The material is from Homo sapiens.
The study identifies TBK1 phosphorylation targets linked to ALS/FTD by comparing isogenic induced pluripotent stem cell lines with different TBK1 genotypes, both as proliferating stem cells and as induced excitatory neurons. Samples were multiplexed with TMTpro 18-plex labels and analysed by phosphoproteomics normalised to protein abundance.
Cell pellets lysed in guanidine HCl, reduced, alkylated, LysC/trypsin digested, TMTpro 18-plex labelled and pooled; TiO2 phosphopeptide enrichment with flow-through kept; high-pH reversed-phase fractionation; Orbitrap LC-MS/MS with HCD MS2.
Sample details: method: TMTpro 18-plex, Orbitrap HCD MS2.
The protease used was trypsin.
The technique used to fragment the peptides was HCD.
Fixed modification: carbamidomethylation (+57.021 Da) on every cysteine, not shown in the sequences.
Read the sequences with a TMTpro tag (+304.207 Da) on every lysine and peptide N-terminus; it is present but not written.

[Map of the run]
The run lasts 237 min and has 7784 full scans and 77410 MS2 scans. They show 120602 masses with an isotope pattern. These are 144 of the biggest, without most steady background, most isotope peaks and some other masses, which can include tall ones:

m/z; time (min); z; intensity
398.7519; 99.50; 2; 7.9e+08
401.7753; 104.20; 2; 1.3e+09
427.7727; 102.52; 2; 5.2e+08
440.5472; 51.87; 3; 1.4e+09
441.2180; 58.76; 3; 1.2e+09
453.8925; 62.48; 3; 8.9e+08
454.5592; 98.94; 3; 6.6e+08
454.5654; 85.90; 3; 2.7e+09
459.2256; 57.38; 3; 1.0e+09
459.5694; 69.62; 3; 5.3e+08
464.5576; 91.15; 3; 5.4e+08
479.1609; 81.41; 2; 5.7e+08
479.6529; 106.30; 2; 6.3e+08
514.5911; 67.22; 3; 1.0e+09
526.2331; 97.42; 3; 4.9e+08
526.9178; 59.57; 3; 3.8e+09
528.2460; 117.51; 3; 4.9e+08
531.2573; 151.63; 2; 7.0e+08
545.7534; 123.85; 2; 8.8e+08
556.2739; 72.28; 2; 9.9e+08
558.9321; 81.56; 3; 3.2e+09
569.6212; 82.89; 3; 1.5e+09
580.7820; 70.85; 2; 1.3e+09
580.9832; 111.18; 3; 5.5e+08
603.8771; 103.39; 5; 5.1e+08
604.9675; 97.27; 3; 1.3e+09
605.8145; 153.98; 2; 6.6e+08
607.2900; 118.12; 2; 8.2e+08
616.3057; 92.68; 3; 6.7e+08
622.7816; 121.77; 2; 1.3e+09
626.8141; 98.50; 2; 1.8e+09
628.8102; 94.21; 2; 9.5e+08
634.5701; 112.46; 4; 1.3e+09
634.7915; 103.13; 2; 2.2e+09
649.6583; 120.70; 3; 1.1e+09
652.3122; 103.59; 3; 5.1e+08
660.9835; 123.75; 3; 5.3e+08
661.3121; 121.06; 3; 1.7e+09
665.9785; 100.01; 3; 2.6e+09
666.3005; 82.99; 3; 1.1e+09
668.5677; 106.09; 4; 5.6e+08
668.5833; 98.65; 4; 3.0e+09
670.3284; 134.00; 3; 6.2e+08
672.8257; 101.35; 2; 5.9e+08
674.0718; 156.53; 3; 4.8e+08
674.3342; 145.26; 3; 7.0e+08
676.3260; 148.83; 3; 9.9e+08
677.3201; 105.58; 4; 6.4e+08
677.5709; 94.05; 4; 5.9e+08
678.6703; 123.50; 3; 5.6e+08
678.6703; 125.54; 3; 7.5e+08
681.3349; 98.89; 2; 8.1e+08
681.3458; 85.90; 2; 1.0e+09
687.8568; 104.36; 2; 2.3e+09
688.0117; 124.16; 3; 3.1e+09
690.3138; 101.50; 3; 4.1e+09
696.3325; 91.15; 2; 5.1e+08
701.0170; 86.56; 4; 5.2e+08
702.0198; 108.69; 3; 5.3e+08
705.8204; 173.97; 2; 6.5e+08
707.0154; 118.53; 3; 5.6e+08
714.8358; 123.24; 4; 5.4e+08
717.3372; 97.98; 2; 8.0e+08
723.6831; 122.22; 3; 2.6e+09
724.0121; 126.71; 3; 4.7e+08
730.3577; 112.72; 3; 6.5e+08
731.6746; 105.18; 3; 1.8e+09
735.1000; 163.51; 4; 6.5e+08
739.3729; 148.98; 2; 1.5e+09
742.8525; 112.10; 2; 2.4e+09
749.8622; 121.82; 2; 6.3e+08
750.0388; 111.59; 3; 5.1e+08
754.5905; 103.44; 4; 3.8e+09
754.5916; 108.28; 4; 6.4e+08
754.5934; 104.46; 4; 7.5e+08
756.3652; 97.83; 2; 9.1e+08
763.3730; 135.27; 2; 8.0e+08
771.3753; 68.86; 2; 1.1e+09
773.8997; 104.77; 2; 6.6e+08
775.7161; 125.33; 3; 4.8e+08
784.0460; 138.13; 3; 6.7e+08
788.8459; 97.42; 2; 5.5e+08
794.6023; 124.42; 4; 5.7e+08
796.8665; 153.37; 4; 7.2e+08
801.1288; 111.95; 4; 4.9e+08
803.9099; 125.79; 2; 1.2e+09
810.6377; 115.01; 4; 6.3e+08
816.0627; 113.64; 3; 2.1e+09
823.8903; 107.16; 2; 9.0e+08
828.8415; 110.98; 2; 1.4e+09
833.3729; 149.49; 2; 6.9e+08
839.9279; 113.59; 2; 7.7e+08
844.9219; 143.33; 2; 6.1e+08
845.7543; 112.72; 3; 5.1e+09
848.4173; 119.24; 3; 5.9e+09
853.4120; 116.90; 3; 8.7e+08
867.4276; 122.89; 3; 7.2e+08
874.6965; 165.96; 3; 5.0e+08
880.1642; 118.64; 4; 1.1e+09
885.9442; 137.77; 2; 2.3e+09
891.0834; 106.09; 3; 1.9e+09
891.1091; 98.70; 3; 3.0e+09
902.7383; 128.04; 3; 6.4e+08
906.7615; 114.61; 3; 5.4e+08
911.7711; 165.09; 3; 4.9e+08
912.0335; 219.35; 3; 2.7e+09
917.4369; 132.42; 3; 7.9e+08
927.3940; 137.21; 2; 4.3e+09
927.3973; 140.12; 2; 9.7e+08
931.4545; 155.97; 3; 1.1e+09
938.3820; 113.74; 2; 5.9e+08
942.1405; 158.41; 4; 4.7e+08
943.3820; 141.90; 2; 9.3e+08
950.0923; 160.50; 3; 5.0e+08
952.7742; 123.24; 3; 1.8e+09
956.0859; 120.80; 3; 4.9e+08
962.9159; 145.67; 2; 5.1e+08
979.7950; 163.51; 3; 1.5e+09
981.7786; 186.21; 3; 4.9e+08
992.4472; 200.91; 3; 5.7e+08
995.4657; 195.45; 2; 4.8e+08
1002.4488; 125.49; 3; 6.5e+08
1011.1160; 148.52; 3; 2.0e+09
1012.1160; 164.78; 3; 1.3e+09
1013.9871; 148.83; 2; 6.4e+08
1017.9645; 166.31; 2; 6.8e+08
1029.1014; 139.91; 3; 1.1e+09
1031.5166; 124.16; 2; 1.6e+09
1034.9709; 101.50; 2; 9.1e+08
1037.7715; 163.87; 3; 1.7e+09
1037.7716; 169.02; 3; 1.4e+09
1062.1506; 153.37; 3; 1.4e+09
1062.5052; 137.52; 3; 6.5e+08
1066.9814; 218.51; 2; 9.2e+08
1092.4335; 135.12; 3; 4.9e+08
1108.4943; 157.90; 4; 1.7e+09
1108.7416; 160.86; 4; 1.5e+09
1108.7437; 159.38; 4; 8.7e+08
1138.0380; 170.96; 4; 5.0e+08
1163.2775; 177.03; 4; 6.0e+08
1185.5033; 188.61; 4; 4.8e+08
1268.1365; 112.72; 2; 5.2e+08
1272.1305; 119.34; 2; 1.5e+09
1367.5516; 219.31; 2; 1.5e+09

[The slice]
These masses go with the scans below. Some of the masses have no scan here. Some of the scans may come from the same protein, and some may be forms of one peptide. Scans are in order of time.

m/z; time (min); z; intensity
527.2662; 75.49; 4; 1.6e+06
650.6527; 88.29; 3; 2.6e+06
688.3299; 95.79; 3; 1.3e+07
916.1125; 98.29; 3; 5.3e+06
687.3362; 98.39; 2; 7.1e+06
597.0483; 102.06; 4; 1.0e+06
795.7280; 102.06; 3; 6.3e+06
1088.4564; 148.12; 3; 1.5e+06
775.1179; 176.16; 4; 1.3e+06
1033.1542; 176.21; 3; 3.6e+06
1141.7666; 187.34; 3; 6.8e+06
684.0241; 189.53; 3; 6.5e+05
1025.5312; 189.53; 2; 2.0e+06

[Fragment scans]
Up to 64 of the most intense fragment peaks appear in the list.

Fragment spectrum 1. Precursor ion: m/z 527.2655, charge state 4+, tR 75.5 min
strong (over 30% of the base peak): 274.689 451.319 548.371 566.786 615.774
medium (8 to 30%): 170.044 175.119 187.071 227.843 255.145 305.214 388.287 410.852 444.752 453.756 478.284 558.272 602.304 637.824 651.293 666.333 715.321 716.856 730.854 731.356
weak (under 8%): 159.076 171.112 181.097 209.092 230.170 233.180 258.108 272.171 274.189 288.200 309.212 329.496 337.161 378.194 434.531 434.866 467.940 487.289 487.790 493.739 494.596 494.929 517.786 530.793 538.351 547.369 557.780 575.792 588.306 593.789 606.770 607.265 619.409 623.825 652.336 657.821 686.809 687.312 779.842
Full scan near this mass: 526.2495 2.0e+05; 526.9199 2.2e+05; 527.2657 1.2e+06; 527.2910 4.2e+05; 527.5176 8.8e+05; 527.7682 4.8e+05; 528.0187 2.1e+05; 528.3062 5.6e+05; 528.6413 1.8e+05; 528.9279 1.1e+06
Ion assignments:
* 451.319 = y1 +K
* 548.371 = y2 +P
* 274.689 = y2²⁺
* 309.212 = b2²⁺ +RR
* 493.739 = b5²⁺ +SS(ph)D
* 329.496 = b5³⁺
* 615.774 = b7²⁺ +ED
* 410.852 = b7³⁺
* 651.293 = b8²⁺ +A
* 434.531 = b8³⁺
* 686.809 = b9²⁺ +A
* 715.321 = b10²⁺ +G
* 779.842 = b11²⁺ +E
* 444.752 = b5-H3PO4²⁺
* 566.786 = b7-H3PO4²⁺
* 606.770 = b7-H2O²⁺
* 607.265 = b7-NH3²⁺
* 602.304 = b8-H3PO4²⁺
* 637.824 = b9-H3PO4²⁺
* 666.333 = b10-H3PO4²⁺
* 730.854 = b11-H3PO4²⁺
* 159.076 = internal-DA-CO
* 187.071 = internal-DA
* 258.108 = internal-DAA
* 305.214 = cleaved tag
* 434.866 = b8³⁺ iso1
* 687.312 = b9²⁺ iso1
* 731.356 = b11-H3PO4²⁺ iso1
Best match: RRSS(ph)DEDAAGEPK (low, 50%); RRS(ph)SDEDAAGEPK (low, 50%)
Localization is not certain.

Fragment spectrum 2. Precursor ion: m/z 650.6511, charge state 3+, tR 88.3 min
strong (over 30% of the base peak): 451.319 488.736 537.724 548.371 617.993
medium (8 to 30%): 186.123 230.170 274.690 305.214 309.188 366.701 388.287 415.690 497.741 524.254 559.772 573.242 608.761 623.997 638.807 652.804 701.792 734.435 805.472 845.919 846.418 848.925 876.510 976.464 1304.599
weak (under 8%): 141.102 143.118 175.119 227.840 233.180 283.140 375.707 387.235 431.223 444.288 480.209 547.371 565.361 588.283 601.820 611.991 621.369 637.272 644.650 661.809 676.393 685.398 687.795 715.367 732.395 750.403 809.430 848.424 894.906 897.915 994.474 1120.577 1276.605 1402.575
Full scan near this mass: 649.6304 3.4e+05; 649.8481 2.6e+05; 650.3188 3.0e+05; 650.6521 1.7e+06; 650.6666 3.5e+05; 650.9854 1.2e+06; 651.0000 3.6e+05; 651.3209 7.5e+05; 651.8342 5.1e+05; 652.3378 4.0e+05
Ion assignments:
* 451.319 = y1 +K
* 548.371 = y2 +P
* 274.690 = y2²⁺
* 734.435 = y4 +GE
* 805.472 = y5 +A
* 876.510 = y6 +A
* 1120.577 = y8 +ED
* 415.690 = b4²⁺
* 480.209 = b5²⁺ +E
* 537.724 = b6²⁺ +D
* 573.242 = b7²⁺ +A
* 608.761 = b8²⁺ +A
* 637.272 = b9²⁺ +G
* 1402.575 = b10 +E
* 701.792 = b10²⁺
* 309.188 = b3-H3PO4²⁺
* 732.395 = b4-H3PO4
* 366.701 = b4-H3PO4²⁺
* 431.223 = b5-H3PO4²⁺
* 976.464 = b6-H3PO4
* 488.736 = b6-H3PO4²⁺
* 524.254 = b7-H3PO4²⁺
* 559.772 = b8-H3PO4²⁺
* 588.283 = b9-H3PO4²⁺
* 1304.599 = b10-H3PO4
* 652.804 = b10-H3PO4²⁺
* 617.993 = p-H3PO4³⁺
* 644.650 = p-H2O³⁺
* 305.214 = cleaved tag
Best match: RS(ph)SDEDAAGEPK (high, 85%); RSS(ph)DEDAAGEPK (very low, 10%)
Localization is not certain.

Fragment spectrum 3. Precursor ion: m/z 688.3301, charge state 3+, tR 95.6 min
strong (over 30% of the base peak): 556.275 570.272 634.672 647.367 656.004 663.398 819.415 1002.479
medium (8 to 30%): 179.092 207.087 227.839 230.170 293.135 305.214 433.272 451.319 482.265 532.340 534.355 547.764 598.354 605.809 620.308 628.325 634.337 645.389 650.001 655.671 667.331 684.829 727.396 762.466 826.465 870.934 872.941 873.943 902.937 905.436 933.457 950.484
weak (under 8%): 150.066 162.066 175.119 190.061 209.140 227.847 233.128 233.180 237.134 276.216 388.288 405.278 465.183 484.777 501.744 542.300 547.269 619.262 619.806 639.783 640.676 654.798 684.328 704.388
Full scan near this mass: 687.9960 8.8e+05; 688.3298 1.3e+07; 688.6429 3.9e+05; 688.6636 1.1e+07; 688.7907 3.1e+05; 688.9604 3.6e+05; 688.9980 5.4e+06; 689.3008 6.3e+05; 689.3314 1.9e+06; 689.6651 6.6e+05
Ion assignments:
* 451.319 = y1 +K
* 598.354 = y2 +M(ox)
* 727.396 = y3 +E
* 826.465 = y4 +V
* 482.265 = y5²⁺ +H
* 433.272 = b1 +Q
* 532.340 = b2 +V
* 647.367 = b3 +D
* 704.388 = b4 +G
* 819.415 = b5 +D
* 933.457 = b6 +N
* 619.262 = b8²⁺ +S(ph)H
* 534.355 = y2-CH4SO
* 663.398 = y3-CH4SO
* 762.466 = y4-CH4SO
* 1002.479 = b7-H3PO4
* 570.272 = b8-H3PO4²⁺
* 619.806 = b9-H3PO4²⁺
* 684.328 = b10-H3PO4²⁺
* 405.278 = a1
* 655.671 = p-H3PO4³⁺
* 305.214 = cleaved tag
* 620.308 = b9-H3PO4²⁺ iso1
Best match: QVDGDNS(ph)HVEM(ox)K (very high, 99%)

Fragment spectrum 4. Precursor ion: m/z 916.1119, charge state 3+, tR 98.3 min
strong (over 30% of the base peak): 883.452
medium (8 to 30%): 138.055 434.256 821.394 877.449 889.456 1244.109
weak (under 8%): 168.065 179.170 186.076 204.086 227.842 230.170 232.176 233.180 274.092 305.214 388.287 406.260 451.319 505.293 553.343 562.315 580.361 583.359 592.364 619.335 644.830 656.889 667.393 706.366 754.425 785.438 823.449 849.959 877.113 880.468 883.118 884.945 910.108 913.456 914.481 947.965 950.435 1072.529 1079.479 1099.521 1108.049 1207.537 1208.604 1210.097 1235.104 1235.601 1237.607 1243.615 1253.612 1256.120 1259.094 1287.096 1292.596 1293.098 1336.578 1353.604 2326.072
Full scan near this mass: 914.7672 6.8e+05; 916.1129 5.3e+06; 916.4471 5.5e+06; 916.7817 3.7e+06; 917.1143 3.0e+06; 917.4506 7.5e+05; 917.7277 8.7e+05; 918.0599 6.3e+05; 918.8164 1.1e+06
Ion assignments:
* 451.319 = y1 +K
* 580.361 = y2 +E
* 667.393 = y3 +S
* 754.425 = y4 +S
* 434.256 = b1 +E
* 505.293 = b2 +A
* 562.315 = b3 +G
* 619.335 = b4 +G
* 706.366 = b5 +S
* 821.394 = b6 +D
* 950.435 = b7 +E
* 1079.479 = b8 +E
* 1207.537 = b9 +Q
* 1336.578 = b10 +E
* 884.945 = b11²⁺ +K
* 913.456 = b12²⁺ +G
* 823.449 = y5-H3PO4
* 880.468 = y6-H3PO4
* 656.889 = y7-H3PO4²⁺
* 785.438 = y9-H3PO4²⁺
* 849.959 = y10-H3PO4²⁺
* 914.481 = y11-H3PO4²⁺
* 1072.529 = y15-H3PO4²⁺
* 1108.049 = y16-H3PO4²⁺
* 947.965 = b13-H3PO4²⁺
* 1099.521 = b16-H3PO4²⁺
* 406.260 = a1
* 883.452 = p-H3PO4³⁺
* 910.108 = p-H2O³⁺
* 305.214 = cleaved tag
Best match: EAGGSDEEQEKGS(ph)SSEK (very high, 99%)

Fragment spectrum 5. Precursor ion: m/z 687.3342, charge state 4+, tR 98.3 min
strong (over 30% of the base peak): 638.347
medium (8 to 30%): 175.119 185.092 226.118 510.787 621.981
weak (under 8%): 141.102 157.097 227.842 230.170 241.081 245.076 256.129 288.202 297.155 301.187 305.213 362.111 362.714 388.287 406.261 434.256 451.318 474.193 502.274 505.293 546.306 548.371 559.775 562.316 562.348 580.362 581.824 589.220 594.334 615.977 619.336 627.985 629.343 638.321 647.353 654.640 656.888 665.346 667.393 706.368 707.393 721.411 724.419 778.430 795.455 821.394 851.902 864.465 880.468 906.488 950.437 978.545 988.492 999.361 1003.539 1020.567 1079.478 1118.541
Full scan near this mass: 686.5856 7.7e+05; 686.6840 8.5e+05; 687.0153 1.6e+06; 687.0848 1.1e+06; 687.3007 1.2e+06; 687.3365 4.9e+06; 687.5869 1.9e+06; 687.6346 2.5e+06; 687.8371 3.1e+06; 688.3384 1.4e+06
Ion assignments:
* 451.318 = y1 +K
* 580.362 = y2 +E
* 667.393 = y3 +S
* 434.256 = b1 +E
* 505.293 = b2 +A
* 562.316 = b3 +G
* 619.336 = b4 +G
* 706.368 = b5 +S
* 821.394 = b6 +D
* 950.437 = b7 +E
* 1079.478 = b8 +E
* 562.348 = y2-H2O
* 880.468 = y6-H3PO4
* 656.888 = y7-H3PO4²⁺
* 721.411 = y8-H3PO4²⁺
* 406.261 = a1
* 305.213 = cleaved tag
Best match: EAGGSDEEQEKGS(ph)SSEK (low, 50%); EAGGSDEEQEKGSS(ph)SEK (low, 45%)
Localization is not certain.

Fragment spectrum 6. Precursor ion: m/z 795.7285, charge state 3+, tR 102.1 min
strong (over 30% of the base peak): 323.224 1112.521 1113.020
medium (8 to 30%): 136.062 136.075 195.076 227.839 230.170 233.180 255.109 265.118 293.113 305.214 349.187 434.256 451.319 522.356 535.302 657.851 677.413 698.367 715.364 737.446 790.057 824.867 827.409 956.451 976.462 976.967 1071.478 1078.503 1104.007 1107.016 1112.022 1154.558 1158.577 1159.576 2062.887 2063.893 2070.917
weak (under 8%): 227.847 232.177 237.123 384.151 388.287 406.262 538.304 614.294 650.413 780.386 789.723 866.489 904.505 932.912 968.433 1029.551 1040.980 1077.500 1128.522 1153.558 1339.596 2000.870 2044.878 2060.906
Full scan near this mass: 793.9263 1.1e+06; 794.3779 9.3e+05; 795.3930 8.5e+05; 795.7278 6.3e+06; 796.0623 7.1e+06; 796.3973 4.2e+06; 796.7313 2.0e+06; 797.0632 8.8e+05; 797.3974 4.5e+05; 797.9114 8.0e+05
Ion assignments:
* 451.319 = y1 +K
* 522.356 = y2 +A
* 650.413 = y3 +Q
* 737.446 = y4 +S
* 866.489 = y5 +E
* 1029.551 = y6 +Y
* 657.851 = y8²⁺ +RE
* 715.364 = y9²⁺ +D
* 976.462 = y13²⁺
* 434.256 = b1 +E
* 535.302 = b2 +T
* 698.367 = b3 +Y
* 827.409 = b4 +E
* 956.451 = b5 +E
* 1071.478 = b6 +D
* 614.294 = b7²⁺ +R
* 824.867 = b10²⁺ +EYE
* 1339.596 = b8-NH3
* 406.262 = a1
* 789.723 = p-H2O³⁺
* 790.057 = p-NH3³⁺
* 136.075 = imm(Y)
* 305.214 = cleaved tag
* 976.967 = y13²⁺ iso1
Best match: ETYEEDREYESQAK (very high, 99%)

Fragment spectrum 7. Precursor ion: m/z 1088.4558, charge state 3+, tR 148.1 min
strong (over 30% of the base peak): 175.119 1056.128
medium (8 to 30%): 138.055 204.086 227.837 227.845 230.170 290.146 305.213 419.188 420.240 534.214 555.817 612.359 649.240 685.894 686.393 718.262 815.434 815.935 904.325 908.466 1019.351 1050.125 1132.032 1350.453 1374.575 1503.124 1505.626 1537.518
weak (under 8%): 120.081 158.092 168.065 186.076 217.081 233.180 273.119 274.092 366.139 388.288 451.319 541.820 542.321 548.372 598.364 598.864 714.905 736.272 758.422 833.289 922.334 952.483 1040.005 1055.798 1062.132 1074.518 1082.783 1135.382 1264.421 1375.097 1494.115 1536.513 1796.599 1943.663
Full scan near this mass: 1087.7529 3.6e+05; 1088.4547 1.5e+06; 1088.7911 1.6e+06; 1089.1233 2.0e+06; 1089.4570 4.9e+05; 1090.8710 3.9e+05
Ion assignments:
* 175.119 = y1 +R
* 290.146 = y2 +D
* 419.188 = y3 +E
* 534.214 = y4 +D
* 649.240 = y5 +D
* 420.240 = b1 +D
* 555.817 = b4²⁺ +KEE
* 612.359 = b5²⁺ +I
* 685.894 = b6²⁺ +F
* 815.434 = b9²⁺ +GSD
* 908.466 = b11²⁺ +AD
* 158.092 = y1-NH3
* 273.119 = y2-NH3
* 718.262 = y6-H3PO4
* 833.289 = y7-H3PO4
* 904.325 = y8-H3PO4
* 1019.351 = y9-H3PO4
* 1350.453 = y12-H3PO4
* 1536.513 = y14-H3PO4
* 1055.798 = p-H3PO4³⁺
* 1082.783 = p-NH3³⁺
* 217.081 = internal-SE
* 120.081 = imm(F)
* 305.213 = cleaved tag
* 686.393 = b6²⁺ iso1
* 815.935 = b9²⁺ iso1
* 1537.518 = y14-H3PO4 iso1
Best match: DKEEIFGSDADSEDDADS(ph)DDEDR (very high, 99%)

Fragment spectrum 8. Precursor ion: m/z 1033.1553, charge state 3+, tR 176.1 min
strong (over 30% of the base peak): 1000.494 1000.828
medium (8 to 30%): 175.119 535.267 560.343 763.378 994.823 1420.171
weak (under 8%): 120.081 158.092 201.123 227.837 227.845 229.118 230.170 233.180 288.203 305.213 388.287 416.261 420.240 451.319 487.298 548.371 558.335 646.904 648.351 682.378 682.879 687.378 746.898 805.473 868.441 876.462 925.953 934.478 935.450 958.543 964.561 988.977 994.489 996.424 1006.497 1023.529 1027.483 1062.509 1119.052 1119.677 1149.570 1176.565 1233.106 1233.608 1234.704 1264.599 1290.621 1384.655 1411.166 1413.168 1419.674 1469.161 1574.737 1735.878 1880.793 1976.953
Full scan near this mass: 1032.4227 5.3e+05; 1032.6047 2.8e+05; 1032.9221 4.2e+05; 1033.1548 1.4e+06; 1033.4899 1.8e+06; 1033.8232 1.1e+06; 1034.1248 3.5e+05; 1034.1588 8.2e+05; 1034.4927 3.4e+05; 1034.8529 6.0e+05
Ion assignments:
* 175.119 = y1 +R
* 288.203 = y2 +L
* 416.261 = y3 +Q
* 487.298 = y4 +A
* 558.335 = y5 +A
* 687.378 = y6 +E
* 1119.677 = y7 +K
* 560.343 = y7²⁺
* 1234.704 = y8 +D
* 682.378 = y9²⁺ +E
* 746.898 = y10²⁺ +E
* 1735.878 = y12 +NE
* 868.441 = y12²⁺
* 925.953 = y13²⁺ +D
* 420.240 = b1 +D
* 535.267 = b2 +D
* 648.351 = b3 +I
* 763.378 = b4 +D
* 876.462 = b5 +L
* 1023.529 = b6 +F
* 158.092 = y1-NH3
* 1976.953 = y15-H3PO4
* 988.977 = y15-H3PO4²⁺
* 1062.509 = y16-H3PO4²⁺
* 1119.052 = y17-H3PO4²⁺
* 1176.565 = y18-H3PO4²⁺
* 1233.106 = y19-H3PO4²⁺
* 1290.621 = y20-H3PO4²⁺
* 1149.570 = b8-H3PO4
* 1264.599 = b9-H3PO4
* 1880.793 = b14-H3PO4
* 1000.494 = p-H3PO4³⁺
* 1027.483 = p-NH3³⁺
* 201.123 = internal-DI-CO
* 229.118 = internal-DI
* 120.081 = imm(F)
* 305.213 = cleaved tag
* 682.879 = y9²⁺ iso1
* 1000.828 = p-H3PO4³⁺ iso1
* 1233.608 = y19-H3PO4²⁺ iso1
Best match: DDIDLFGS(ph)DNEEEDKEAAQLR (very high, 99%)

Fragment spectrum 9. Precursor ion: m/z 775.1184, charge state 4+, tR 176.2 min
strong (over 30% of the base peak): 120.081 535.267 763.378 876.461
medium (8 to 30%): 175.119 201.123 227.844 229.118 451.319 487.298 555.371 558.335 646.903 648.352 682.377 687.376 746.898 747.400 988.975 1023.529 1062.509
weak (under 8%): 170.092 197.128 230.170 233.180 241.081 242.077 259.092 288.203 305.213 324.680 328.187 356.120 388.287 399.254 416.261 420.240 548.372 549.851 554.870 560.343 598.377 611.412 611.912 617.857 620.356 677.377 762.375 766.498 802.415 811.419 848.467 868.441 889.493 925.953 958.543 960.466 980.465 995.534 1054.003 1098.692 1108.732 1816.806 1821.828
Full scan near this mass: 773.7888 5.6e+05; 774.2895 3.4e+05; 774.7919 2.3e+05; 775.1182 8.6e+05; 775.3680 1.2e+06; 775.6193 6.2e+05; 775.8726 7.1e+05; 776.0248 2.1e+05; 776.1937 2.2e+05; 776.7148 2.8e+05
The same neutral mass as scan 8, in a different charge state and at about the same time. Shared peaks include that scan's y4, y5, y6, y7²⁺, y9²⁺, y10²⁺, y12²⁺ and y13²⁺.
Ion assignments:
* 175.119 = y1 +R
* 288.203 = y2 +L
* 416.261 = y3 +Q
* 487.298 = y4 +A
* 558.335 = y5 +A
* 687.376 = y6 +E
* 560.343 = y7²⁺ +K
* 617.857 = y8²⁺ +D
* 682.377 = y9²⁺ +E
* 746.898 = y10²⁺ +E
* 811.419 = y11²⁺ +E
* 868.441 = y12²⁺ +N
* 925.953 = y13²⁺ +D
* 420.240 = b1 +D
* 535.267 = b2 +D
* 648.352 = b3 +I
* 763.378 = b4 +D
* 876.461 = b5 +L
* 1023.529 = b6 +F
* 802.415 = y11-H2O²⁺
* 960.466 = y14-H3PO4²⁺
* 988.975 = y15-H3PO4²⁺
* 1062.509 = y16-H3PO4²⁺
* 620.356 = a3
* 848.467 = a5
* 995.534 = a6
* 201.123 = internal-DI-CO
* 229.118 = internal-DI
* 241.081 = internal-EE-H2O
* 259.092 = internal-EE
* 677.377 = internal-EDK
* 120.081 = imm(F)
* 305.213 = cleaved tag
* 747.400 = y10²⁺ iso1
Best match: DDIDLFGS(ph)DNEEEDKEAAQLR (very high, 99%)

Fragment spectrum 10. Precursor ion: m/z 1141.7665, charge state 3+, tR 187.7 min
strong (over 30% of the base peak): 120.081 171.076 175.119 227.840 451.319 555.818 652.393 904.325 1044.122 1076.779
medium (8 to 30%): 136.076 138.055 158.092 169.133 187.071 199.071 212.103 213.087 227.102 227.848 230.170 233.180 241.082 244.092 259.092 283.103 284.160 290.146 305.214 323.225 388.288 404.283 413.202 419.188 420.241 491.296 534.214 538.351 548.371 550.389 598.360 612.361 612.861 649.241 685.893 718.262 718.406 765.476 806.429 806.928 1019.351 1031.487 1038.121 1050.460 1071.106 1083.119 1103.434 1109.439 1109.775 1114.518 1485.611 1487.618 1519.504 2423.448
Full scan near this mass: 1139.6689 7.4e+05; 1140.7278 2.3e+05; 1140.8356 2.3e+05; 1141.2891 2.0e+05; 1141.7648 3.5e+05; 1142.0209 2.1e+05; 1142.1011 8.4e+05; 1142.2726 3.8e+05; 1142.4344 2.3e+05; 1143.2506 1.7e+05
Compared with scan 7, the neutral mass is about 159.93 Da heavier. The peaks in common include scan 7's b4²⁺, b5²⁺, b6²⁺, y1, y2, y3, y4 and y5.
Ion assignments:
* 175.119 = y1 +R
* 290.146 = y2 +D
* 419.188 = y3 +E
* 534.214 = y4 +D
* 649.241 = y5 +D
* 420.241 = b1 +D
* 491.296 = b3²⁺ +KE
* 555.818 = b4²⁺ +E
* 612.361 = b5²⁺ +I
* 685.893 = b6²⁺ +F
* 158.092 = y1-NH3
* 718.262 = y6-H3PO4
* 904.325 = y8-H3PO4
* 1019.351 = y9-H3PO4
* 806.429 = b9-H3PO4²⁺
* 120.081 = imm(F)
* 305.214 = cleaved tag
* 806.928 = b9-H3PO4²⁺ iso1
Best match: DKEEIFGS(ph)DADS(ph)EDDADS(ph)DDEDR (high, 95%)

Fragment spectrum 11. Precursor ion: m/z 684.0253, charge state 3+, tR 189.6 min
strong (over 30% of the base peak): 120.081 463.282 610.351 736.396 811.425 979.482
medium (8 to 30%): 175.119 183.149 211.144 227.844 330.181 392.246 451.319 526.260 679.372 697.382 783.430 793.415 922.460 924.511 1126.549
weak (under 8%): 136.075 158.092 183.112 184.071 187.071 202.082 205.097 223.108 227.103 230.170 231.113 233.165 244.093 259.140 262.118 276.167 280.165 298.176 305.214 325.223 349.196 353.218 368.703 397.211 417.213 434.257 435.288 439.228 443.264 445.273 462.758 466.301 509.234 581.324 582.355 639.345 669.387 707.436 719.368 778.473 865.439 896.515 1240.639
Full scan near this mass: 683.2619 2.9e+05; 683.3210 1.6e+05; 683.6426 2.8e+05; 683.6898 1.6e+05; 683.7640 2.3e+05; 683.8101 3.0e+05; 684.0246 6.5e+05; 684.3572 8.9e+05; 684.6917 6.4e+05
Ion assignments:
* 175.119 = y1 +R
* 276.167 = y2 +T
* 439.228 = y3 +Y
* 526.260 = y4 +S
* 639.345 = y5 +L
* 736.396 = y6 +P
* 368.703 = y6²⁺
* 865.439 = y7 +E
* 922.460 = y8 +G
* 979.482 = y9 +G
* 1126.549 = y10 +F
* 392.246 = b1 +S
* 463.282 = b2 +A
* 610.351 = b3 +F
* 697.382 = b4 +S
* 811.425 = b5 +N
* 924.511 = b6 +L
* 158.092 = y1-NH3
* 259.140 = y2-NH3
* 509.234 = y4-NH3
* 719.368 = y6-NH3
* 445.273 = b2-H2O
* 679.372 = b4-H2O
* 793.415 = b5-H2O
* 435.288 = a2
* 582.355 = a3
* 669.387 = a4
* 783.430 = a5
* 896.515 = a6
* 183.149 = internal-PL-CO
* 184.071 = internal-SN-H2O
* 187.071 = internal-GE
* 202.082 = internal-SN
* 205.097 = internal-FG
* 211.144 = internal-PL
* 227.103 = internal-EP
* 244.093 = internal-GGE
* 262.118 = internal-FGG
* 280.165 = internal-PLS-H2O
* 298.176 = internal-PLS
* 120.081 = imm(F)
* 136.075 = imm(Y)
* 305.214 = cleaved tag
Best match: SAFSNLFGGEPLSYTR (very high, 99%)

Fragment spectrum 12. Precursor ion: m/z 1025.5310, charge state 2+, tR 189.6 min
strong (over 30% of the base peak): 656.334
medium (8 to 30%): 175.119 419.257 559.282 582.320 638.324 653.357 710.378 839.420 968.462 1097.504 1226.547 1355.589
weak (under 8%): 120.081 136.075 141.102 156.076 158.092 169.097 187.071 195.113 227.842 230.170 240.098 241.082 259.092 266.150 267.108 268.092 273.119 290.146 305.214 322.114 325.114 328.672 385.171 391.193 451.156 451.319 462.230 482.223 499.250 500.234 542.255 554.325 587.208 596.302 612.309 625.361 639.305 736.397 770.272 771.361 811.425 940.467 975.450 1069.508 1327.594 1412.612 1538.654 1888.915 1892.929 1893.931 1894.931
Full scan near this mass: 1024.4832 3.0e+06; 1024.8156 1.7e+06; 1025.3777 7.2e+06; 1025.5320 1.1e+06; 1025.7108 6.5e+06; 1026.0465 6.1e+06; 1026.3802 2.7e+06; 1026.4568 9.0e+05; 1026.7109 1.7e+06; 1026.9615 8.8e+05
The same neutral mass as scan 11, in a different charge state and at about the same time. Recurring here: scan 11's b5, y1 and y6.
Ion assignments:
* 175.119 = y1 +R
* 736.397 = y6
* 811.425 = b5
* 158.092 = y1-NH3
* 120.081 = imm(F)
* 136.075 = imm(Y)
* 305.214 = cleaved tag
Best match: SAFSNLFGGEPLSYTR (low, 60%); PRTHTHTGTHTQTDR (very low, 5%)
More than one peptide fits the precursor and some of the fragments.

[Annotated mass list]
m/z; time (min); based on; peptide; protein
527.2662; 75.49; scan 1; RRSS(ph)DEDAAGEPK (site uncertain); POLR3C
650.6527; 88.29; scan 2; RS(ph)SDEDAAGEPK (site uncertain); POLR3C
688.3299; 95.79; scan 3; QVDGDNS(ph)HVEM(ox)K; TFRC
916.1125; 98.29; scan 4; EAGGSDEEQEKGS(ph)SSEK; PAF1
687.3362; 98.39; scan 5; EAGGSDEEQEKGS(ph)SSEK (site uncertain); PAF1
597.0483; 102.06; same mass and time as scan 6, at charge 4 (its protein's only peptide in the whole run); ETYEEDREYESQAK; HNRNPLL (rests on one peptide)
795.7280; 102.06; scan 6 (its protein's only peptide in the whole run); ETYEEDREYESQAK; HNRNPLL (rests on one peptide)
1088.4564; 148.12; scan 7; DKEEIFGSDADSEDDADS(ph)DDEDR; PAF1
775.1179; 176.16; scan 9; DDIDLFGS(ph)DNEEEDKEAAQLR; EEF1D
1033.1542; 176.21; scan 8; DDIDLFGS(ph)DNEEEDKEAAQLR; EEF1D
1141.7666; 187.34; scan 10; DKEEIFGS(ph)DADS(ph)EDDADS(ph)DDEDR; PAF1
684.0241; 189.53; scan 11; SAFSNLFGGEPLSYTR; TFRC
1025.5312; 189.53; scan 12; SAFSNLFGGEPLSYTR (uncertain); TFRC, if the peptide is right

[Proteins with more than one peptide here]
- Scans 1 and 2: 2 peptides of DNA-directed RNA polymerase III subunit RPC3 (POLR3C, Q9BUI4). These scans cover residues 202-214 of its 534 residues.
- Scans 3 and 11: 2 peptides of Transferrin receptor protein 1 (TFRC, P02786). These scans cover residues 7-22 and 28-39 of its 760 residues. Scan 12 may belong here too.
- Scans 4, 5, 7 and 10: 2 peptides of RNA polymerase II-associated factor 1 homolog (PAF1, Q8N7H5). These scans cover residues 390-406 and 449-471 of its 531 residues.